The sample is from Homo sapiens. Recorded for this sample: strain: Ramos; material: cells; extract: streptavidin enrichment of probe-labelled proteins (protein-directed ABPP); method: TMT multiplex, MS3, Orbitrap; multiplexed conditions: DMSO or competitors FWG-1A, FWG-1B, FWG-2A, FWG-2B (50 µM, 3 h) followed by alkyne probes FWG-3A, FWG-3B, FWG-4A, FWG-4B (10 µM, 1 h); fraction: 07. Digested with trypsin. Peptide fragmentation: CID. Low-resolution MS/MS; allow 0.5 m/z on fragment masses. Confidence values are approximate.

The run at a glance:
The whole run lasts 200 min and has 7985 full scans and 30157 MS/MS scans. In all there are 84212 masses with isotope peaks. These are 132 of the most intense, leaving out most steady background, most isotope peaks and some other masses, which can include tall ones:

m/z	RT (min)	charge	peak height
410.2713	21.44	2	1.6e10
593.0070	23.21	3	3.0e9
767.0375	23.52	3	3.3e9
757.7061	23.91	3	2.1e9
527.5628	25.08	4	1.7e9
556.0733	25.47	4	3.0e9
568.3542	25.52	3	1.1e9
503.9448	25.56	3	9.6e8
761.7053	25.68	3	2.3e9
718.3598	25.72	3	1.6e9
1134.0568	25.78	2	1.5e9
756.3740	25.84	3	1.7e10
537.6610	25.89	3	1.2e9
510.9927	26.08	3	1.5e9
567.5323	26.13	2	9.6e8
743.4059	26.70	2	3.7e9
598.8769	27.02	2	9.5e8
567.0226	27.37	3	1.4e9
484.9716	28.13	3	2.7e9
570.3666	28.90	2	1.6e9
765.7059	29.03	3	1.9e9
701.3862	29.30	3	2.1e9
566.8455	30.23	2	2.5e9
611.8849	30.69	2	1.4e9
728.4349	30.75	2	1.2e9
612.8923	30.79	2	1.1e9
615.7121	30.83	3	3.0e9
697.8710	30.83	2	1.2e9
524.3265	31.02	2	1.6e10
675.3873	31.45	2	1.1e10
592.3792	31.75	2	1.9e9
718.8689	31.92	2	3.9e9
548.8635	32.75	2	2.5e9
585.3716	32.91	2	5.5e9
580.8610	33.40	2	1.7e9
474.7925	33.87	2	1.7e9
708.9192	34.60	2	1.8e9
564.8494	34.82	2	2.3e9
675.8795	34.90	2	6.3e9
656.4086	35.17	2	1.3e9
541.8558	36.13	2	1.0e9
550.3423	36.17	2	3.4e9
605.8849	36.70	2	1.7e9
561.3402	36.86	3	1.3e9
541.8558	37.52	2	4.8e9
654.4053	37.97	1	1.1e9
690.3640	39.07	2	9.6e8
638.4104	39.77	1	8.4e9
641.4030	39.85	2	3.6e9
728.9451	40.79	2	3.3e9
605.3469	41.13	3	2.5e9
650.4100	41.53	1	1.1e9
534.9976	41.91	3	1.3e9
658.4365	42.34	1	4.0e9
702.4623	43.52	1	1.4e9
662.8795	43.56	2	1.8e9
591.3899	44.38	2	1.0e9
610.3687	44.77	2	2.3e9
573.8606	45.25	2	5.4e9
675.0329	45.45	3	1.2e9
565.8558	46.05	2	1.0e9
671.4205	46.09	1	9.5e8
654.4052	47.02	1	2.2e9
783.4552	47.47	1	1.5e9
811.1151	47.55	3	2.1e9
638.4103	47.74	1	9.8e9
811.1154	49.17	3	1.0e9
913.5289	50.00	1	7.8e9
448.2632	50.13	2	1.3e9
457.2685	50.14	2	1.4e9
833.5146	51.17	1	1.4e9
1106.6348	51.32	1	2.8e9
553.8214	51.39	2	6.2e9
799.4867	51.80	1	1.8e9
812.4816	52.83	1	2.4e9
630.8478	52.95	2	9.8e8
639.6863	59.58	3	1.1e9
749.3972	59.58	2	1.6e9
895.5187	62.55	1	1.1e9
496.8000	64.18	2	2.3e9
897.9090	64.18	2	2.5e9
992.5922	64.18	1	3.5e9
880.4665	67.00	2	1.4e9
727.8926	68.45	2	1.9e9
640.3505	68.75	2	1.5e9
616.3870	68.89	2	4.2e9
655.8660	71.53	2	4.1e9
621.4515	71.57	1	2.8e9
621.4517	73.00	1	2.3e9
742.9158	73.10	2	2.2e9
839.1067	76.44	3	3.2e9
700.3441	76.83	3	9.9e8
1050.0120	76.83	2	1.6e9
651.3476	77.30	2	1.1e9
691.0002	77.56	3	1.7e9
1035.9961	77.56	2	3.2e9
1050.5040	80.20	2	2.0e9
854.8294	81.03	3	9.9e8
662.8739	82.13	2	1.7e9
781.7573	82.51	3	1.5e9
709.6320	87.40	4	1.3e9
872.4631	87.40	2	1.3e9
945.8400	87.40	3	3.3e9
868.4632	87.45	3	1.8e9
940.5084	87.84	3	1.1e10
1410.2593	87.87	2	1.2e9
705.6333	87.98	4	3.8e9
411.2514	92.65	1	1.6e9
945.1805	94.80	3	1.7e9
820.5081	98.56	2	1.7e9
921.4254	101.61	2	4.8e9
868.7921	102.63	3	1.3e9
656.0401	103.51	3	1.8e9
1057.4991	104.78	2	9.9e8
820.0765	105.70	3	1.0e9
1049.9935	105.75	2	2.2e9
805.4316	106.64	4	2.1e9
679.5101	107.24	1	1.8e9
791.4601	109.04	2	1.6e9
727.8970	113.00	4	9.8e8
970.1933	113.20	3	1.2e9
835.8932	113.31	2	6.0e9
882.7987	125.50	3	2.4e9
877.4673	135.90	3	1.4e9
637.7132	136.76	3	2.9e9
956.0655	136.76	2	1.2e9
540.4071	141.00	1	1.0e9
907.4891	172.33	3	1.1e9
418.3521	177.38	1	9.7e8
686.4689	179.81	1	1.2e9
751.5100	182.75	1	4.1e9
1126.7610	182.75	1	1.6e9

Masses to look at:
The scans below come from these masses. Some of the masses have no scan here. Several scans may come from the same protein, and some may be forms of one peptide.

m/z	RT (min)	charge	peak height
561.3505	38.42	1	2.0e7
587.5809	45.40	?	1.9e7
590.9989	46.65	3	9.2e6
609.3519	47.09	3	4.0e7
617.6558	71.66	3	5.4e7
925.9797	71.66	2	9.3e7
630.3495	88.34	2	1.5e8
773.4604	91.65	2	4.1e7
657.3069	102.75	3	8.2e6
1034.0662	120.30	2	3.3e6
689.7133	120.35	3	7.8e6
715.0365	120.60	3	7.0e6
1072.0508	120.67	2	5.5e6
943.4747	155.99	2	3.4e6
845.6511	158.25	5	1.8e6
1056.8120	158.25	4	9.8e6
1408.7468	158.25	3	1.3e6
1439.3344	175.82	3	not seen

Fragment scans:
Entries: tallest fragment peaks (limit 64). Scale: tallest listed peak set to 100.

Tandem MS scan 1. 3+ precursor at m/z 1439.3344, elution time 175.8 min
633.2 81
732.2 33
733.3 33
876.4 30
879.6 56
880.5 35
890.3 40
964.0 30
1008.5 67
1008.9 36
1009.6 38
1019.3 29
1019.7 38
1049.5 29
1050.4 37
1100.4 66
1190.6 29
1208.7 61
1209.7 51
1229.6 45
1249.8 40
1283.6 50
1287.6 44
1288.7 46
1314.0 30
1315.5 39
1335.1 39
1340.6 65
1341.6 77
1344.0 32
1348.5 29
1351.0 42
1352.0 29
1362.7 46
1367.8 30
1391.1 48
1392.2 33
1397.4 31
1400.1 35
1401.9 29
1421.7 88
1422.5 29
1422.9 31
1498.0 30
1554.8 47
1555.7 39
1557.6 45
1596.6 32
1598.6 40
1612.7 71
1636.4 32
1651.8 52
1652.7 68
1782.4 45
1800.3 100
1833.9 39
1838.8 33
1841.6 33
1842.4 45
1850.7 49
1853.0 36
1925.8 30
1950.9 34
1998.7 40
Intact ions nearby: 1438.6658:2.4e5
Interpreted peaks: none
Best hit: unassigned

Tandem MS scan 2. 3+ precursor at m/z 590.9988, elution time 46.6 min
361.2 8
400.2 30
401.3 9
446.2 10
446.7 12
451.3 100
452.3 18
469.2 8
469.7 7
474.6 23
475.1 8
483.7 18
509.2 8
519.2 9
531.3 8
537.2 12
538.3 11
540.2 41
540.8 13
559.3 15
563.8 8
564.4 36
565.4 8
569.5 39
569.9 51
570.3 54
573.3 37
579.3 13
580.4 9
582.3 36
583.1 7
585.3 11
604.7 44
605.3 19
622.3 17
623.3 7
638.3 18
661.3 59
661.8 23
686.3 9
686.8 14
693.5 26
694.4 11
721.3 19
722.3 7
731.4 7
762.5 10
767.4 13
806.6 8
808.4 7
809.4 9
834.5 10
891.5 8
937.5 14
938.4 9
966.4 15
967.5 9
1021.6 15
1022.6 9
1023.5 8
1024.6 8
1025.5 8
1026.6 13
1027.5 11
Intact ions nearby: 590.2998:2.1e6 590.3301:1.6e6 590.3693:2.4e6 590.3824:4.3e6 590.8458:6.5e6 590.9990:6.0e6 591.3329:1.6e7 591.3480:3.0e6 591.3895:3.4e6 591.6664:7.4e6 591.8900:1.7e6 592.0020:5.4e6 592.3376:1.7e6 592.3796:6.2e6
Interpreted peaks:
* 400.2 = y4
* 537.2 = y5
* 638.3 = y6
* 767.4 = y7
* 937.5 = y9
* 469.2 = y9++
* 509.2 = b2
* 622.3 = b3
* 721.3 = b4
* 834.5 = b5
* 891.5 = b6
* 686.8 = b10++
* 519.2 = y5-H2O
* 585.3 = precursor-H2O+++
* 401.3 = y4 isotope
* 623.3 = b3 isotope
* 722.3 = b4 isotope
* 938.4 = y9 isotope
Best hit: [TMTpro]-GM[Oxidation]IVIGLETHPAGR
Confidence: 90%

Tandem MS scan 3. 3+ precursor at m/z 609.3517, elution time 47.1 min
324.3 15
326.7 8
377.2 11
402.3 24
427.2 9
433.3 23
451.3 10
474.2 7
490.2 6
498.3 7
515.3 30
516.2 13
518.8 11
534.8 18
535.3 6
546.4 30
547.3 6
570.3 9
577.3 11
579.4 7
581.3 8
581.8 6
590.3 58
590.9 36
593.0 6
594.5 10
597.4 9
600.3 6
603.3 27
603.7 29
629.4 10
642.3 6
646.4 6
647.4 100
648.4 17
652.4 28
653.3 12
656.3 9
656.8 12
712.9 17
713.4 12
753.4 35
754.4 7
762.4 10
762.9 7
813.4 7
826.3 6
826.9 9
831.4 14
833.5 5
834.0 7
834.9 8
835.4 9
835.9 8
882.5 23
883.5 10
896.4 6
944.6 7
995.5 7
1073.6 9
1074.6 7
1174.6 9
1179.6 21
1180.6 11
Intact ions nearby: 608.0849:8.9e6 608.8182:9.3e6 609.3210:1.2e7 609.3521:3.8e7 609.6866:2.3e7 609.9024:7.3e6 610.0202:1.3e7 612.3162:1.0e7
Interpreted peaks:
* 402.3 = y3
* 515.3 = y4
* 652.4 = y5
* 753.4 = y6
* 377.2 = y6++
* 882.5 = y7
* 995.5 = y8
* 1179.6 = y10
* 590.3 = y10++
* 433.3 = b1
* 546.4 = b2
* 647.4 = b3
* 831.4 = b5
* 944.6 = b6
* 1073.6 = b7
* 1174.6 = b8
* 656.8 = b9++
* 712.9 = b10++
* 762.4 = b11++
* 826.9 = b12++
* 581.3 = y10-H2O++
* 629.4 = b3-H2O
* 813.4 = b5-H2O
* 603.7 = precursor-H2O+++
* 516.2 = y4 isotope
* 547.3 = b2 isotope
* 648.4 = b3 isotope
* 653.3 = y5 isotope
* 754.4 = y6 isotope
* 883.5 = y7 isotope
* 1074.6 = b7 isotope
* 1180.6 = y10 isotope
Best hit: [TMTpro]-QITPSLETHLVQR
Confidence: 99%

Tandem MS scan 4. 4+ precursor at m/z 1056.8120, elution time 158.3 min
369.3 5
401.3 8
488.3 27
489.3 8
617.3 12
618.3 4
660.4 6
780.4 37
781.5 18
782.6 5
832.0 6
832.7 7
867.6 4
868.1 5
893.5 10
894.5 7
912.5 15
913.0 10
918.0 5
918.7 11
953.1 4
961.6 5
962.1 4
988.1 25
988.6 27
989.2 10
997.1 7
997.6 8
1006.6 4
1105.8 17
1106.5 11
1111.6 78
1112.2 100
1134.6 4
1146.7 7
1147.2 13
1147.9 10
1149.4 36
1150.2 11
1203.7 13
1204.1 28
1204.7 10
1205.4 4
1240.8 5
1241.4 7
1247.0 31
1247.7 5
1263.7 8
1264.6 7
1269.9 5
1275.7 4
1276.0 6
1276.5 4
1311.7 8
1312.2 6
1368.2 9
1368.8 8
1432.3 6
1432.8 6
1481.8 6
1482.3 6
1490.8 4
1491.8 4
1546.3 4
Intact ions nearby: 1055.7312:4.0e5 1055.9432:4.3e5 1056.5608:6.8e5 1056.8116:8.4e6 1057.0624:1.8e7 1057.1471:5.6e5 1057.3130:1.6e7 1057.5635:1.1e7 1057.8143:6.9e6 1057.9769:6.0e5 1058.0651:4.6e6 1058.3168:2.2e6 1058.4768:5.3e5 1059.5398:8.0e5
Interpreted peaks:
* 401.3 = y3
* 488.3 = y4
* 617.3 = y5
* 780.4 = y6
* 893.5 = y7
* 1006.6 = y8
* 1134.6 = y9
* 1263.7 = y10
* 1490.8 = y12
* 369.3 = b1++
* 867.6 = b10++
* 961.6 = b12++
* 997.1 = b13++
* 1111.6 = b15++
* 1146.7 = b16++
* 1204.1 = b17++
* 1368.2 = b20++
* 988.6 = y8-H2O
* 489.3 = y4 isotope
* 618.3 = y5 isotope
* 781.5 = y6 isotope
* 894.5 = y7 isotope
* 1264.6 = y10 isotope
Best hit: [TMTpro]-K[TMTpro]PC[Carbamidomethyl]VLILDDATSALDANSQLQVEQLLYESPER
Confidence: 99%

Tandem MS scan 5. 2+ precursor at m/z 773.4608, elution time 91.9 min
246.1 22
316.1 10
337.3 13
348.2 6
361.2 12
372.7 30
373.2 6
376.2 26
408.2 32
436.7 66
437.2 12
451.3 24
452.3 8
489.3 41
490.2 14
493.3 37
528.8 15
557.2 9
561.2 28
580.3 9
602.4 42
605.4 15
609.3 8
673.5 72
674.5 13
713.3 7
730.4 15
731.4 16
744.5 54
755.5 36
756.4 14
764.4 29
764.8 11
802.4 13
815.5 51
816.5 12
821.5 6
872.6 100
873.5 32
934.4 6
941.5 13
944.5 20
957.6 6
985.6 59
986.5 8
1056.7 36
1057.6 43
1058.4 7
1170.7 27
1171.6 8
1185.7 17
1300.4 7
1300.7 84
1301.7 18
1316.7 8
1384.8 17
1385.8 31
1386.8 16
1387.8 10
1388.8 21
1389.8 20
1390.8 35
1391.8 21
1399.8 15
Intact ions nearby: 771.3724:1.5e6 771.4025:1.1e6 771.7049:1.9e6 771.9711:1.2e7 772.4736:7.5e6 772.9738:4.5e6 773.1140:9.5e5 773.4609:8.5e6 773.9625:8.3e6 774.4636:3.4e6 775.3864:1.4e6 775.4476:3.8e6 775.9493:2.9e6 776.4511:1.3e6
Interpreted peaks: none
Best hit: no reliable match

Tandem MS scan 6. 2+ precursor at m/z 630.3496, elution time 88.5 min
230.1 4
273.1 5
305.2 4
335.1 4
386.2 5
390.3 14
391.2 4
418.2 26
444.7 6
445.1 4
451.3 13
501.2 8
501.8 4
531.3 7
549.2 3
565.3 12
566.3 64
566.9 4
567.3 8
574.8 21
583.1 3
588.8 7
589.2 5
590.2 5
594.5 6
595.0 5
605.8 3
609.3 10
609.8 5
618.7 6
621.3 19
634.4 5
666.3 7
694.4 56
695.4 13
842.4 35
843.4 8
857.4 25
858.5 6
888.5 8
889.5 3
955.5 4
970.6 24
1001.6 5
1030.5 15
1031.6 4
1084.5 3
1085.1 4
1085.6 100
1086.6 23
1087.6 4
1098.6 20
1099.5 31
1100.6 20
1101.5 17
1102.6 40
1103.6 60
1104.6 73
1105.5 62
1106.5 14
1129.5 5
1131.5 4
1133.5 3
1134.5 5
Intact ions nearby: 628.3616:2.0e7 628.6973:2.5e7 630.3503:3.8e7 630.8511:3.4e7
Interpreted peaks:
* 566.3 = y4
* 695.4 = y5
* 842.4 = y6
* 418.2 = b1
* 565.3 = b2
* 694.4 = b3
* 857.4 = b4
* 970.6 = b5
* 1085.6 = b6
* 273.1 = y2-NH3
* 386.2 = y3-NH3
* 549.2 = y4-NH3
* 390.3 = a1
* 621.3 = precursor-H2O++
* 843.4 = y6 isotope
* 858.5 = b4 isotope
* 1086.6 = b6 isotope
Best hit: [TMTpro]-IFEYLDR
Confidence: 90%
Could also be: [TMTpro]-IFEYIDR [10%]

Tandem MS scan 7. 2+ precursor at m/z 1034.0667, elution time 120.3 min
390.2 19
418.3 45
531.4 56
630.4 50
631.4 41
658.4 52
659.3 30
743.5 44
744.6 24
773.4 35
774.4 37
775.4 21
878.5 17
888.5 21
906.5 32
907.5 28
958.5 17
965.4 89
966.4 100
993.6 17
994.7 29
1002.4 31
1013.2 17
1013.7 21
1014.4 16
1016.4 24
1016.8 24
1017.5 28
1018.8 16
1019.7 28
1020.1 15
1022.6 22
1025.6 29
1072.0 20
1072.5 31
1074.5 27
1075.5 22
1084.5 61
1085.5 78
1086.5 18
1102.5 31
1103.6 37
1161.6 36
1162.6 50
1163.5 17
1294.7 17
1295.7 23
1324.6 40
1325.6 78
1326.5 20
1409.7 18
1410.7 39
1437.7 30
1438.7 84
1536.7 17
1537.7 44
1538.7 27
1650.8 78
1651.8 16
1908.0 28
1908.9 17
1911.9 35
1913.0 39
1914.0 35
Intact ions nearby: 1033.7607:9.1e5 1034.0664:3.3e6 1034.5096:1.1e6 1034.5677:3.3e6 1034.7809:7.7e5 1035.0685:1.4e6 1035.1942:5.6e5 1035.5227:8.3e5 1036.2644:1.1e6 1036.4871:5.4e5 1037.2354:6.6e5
Interpreted peaks:
* 658.4 = y5
* 773.4 = y6
* 888.5 = y7
* 1017.5 = y8
* 1074.5 = y9
* 1161.6 = y10
* 1324.6 = y11
* 1437.7 = y12
* 1536.7 = y13
* 418.3 = b1
* 531.4 = b2
* 630.4 = b3
* 743.5 = b4
* 906.5 = b5
* 993.6 = b6
* 1294.7 = b9
* 1409.7 = b10
* 390.2 = a1
* 878.5 = a5
* 744.6 = b4 isotope
* 1075.5 = y9 isotope
Best hit: [TMTpro]-LLVLYSGEDDELLQR
Confidence: 99%

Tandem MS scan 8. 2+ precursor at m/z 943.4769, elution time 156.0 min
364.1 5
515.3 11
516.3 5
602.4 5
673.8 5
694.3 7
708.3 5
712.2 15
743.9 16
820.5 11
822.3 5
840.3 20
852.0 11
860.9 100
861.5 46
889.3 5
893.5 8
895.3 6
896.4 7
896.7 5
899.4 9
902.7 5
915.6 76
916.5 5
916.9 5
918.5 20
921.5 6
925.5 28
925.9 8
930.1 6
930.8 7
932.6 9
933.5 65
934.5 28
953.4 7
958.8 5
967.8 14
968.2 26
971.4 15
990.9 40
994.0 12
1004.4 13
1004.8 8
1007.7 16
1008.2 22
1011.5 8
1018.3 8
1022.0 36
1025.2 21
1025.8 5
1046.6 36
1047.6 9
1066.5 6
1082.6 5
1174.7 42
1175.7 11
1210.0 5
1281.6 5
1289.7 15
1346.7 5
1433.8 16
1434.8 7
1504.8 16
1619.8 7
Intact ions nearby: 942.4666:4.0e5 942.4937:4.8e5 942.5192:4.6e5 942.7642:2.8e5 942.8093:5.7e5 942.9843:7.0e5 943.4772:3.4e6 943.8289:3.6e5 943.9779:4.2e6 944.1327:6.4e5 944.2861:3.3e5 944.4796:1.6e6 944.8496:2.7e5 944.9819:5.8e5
Interpreted peaks:
* 712.2 = y7
* 840.3 = y8
* 953.4 = y9
* 1066.5 = y10
* 820.5 = b4
* 933.5 = b5
* 1046.6 = b6
* 1174.7 = b7
* 1289.7 = b8
* 1346.7 = b9
* 1433.8 = b10
* 1504.8 = b11
* 1619.8 = b12
* 364.1 = y3-H2O
* 694.3 = y7-H2O
* 822.3 = y8-H2O
* 915.6 = b5-H2O
* 1047.6 = b6 isotope
* 1175.7 = b7 isotope
* 1434.8 = b10 isotope
Best hit: [TMTpro]-LTDWILQDGSADTF
Confidence: 99%

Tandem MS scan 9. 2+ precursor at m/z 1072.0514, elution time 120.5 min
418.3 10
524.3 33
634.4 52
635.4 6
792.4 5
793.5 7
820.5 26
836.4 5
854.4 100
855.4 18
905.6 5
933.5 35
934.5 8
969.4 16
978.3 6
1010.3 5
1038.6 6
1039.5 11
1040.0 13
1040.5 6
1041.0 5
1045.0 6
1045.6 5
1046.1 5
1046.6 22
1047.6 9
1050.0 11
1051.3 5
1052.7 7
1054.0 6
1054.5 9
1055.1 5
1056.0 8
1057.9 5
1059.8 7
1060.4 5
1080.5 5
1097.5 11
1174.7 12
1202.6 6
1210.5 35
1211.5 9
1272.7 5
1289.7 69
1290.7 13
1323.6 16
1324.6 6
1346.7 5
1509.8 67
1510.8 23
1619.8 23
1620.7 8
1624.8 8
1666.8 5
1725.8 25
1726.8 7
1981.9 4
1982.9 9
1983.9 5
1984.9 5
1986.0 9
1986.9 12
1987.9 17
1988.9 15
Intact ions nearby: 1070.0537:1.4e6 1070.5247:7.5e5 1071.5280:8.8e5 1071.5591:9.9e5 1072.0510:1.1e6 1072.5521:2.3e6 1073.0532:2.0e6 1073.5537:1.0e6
Against scan 8, the neutral mass is about 257.15 Da heavier. Shared peaks include scan 8's b4, b5, b6, b7, b8, b9 and b12. Moved by the same mass: scan 8's y7 to 969.4 (y9 here), y8 to 1097.5 (y10 here), y9 to 1210.5 (y11 here), y10 to 1323.6 (y12 here).
Interpreted peaks:
* 524.3 = y4
* 854.4 = y8
* 969.4 = y9
* 1097.5 = y10
* 1210.5 = y11
* 1323.6 = y12
* 1509.8 = y13
* 1624.8 = y14
* 1725.8 = y15
* 418.3 = b1
* 634.4 = b3
* 820.5 = b4
* 933.5 = b5
* 1046.6 = b6
* 1174.7 = b7
* 1289.7 = b8
* 1346.7 = b9
* 1619.8 = b12
* 836.4 = y8-H2O
* 1080.5 = y10-NH3
* 1272.7 = b8-NH3
* 792.4 = a4
* 905.6 = a5
* 635.4 = b3 isotope
* 855.4 = y8 isotope
* 934.5 = b5 isotope
* 1047.6 = b6 isotope
* 1211.5 = y11 isotope
* 1290.7 = b8 isotope
* 1324.6 = y12 isotope
* 1510.8 = y13 isotope
* 1620.7 = b12 isotope
* 1726.8 = y15 isotope
Best hit: [TMTpro]-LTDWILQDGSADTFTR
Confidence: 99%

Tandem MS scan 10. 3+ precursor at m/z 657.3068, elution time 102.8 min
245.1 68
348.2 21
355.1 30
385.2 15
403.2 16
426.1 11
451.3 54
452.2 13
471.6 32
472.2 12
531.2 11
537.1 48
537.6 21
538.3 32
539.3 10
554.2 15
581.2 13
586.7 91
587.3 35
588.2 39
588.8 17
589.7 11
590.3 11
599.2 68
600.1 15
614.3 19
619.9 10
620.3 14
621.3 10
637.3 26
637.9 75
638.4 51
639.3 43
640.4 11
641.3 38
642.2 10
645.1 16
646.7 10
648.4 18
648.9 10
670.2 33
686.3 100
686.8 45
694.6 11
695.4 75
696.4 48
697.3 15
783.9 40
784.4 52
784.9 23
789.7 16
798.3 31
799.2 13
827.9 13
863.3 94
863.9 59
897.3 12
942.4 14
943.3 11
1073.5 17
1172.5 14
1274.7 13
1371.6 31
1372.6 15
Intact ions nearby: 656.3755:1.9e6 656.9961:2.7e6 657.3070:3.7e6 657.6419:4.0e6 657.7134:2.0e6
Interpreted peaks:
* 245.1 = y2
* 599.2 = y6
* 670.2 = y7
* 798.3 = y8
* 897.3 = y9
* 942.4 = b5
* 1073.5 = b6
* 1172.5 = b7
* 586.7 = b7++
* 1371.6 = b9
* 686.3 = b9++
* 827.9 = b12++
* 863.3 = b13++
* 581.2 = y6-H2O
* 600.1 = y6 isotope
* 799.2 = y8 isotope
* 943.3 = b5 isotope
* 1372.6 = b9 isotope
Best hit: [TMTpro]-GC[Carbamidomethyl]YWAMVQAPADAPE
Confidence: 90%

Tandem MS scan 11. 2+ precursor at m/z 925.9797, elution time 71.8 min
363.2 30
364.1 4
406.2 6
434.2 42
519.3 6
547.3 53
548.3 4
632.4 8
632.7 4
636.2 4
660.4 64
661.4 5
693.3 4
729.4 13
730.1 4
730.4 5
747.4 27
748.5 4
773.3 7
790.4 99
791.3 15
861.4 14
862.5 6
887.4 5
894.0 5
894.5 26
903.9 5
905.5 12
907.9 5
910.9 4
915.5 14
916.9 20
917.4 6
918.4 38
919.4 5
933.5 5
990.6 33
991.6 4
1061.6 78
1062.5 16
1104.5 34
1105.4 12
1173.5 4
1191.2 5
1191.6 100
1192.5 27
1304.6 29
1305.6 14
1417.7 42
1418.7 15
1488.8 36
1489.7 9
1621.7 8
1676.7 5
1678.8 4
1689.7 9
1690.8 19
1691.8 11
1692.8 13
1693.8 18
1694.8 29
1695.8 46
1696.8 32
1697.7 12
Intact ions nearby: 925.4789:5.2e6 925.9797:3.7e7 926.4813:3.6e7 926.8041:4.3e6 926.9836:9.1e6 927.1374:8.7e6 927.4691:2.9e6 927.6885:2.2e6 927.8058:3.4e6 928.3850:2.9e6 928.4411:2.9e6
Interpreted peaks:
* 363.2 = y3
* 636.2 = y6
* 693.3 = y7
* 790.4 = y8
* 861.4 = y9
* 918.4 = y10
* 1104.5 = y11
* 1191.6 = y12
* 1304.6 = y13
* 1417.7 = y14
* 434.2 = b1
* 547.3 = b2
* 660.4 = b3
* 747.4 = b4
* 933.5 = b5
* 990.6 = b6
* 1061.6 = b7
* 1488.8 = b12
* 1676.7 = b14
* 773.3 = y8-NH3
* 1173.5 = y12-H2O
* 729.4 = b4-H2O
* 915.5 = b5-H2O
* 406.2 = a1
* 519.3 = a2
* 632.4 = a3
* 905.5 = a5
* 916.9 = precursor-H2O++
* 364.1 = y3 isotope
* 548.3 = b2 isotope
* 661.4 = b3 isotope
* 748.5 = b4 isotope
* 791.3 = y8 isotope
* 862.5 = y9 isotope
* 919.4 = y10 isotope
* 991.6 = b6 isotope
* 1062.5 = b7 isotope
* 1105.4 = y11 isotope
* 1192.5 = y12 isotope
* 1305.6 = y13 isotope
* 1418.7 = y14 isotope
* 1489.7 = b12 isotope
Best hit: [TMTpro]-ELISWGAPGSADSTR
Confidence: 99%

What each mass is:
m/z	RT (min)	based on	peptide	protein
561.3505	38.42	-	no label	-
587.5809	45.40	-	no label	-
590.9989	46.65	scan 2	[TMTpro]-GM[Oxidation]IVIGLETHPAGR	MTO1
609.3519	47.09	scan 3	[TMTpro]-QITPSLETHLVQR	MTO1
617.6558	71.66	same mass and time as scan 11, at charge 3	[TMTpro]-ELISWGAPGSADSTR	TAP1
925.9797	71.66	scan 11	[TMTpro]-ELISWGAPGSADSTR	TAP1
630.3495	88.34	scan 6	[TMTpro]-IFEYLDR	TAP1 (or a close relative)
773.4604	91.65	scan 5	no label	-
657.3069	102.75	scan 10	[TMTpro]-GC[Carbamidomethyl]YWAMVQAPADAPE	TAP1
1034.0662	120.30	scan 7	[TMTpro]-LLVLYSGEDDELLQR	UNC45A
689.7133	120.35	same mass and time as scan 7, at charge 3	[TMTpro]-LLVLYSGEDDELLQR	UNC45A
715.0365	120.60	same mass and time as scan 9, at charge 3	[TMTpro]-LTDWILQDGSADTFTR	TAP1
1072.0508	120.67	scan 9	[TMTpro]-LTDWILQDGSADTFTR	TAP1
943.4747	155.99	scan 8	[TMTpro]-LTDWILQDGSADTF	TAP1
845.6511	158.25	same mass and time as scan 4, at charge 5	[TMTpro]-K[TMTpro]PC[Carbamidomethyl]VLILDDATSALDANSQLQVEQLLYESPER	TAP1
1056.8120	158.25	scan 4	[TMTpro]-K[TMTpro]PC[Carbamidomethyl]VLILDDATSALDANSQLQVEQLLYESPER	TAP1
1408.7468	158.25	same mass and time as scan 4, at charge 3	[TMTpro]-K[TMTpro]PC[Carbamidomethyl]VLILDDATSALDANSQLQVEQLLYESPER	TAP1
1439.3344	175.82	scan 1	no label	-

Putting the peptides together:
- Scans 2 and 3: 2 peptides of 5-taurinomethyluridine-[tRNA] synthase subunit MTO1, mitochondrial (MTO1, Q9Y2Z2). These scans cover residues 199-212 and 414-426 of its 717 residues.
- Scans 4, 6, 8, 9, 10 and 11: 6 peptides of Antigen peptide transporter 1 (TAP1, Q03518). These scans cover residues 115-129, 211-226, 478-484, 660-691 and 734-748 of its 748 residues. 1 of the peptides could also come from a close relative.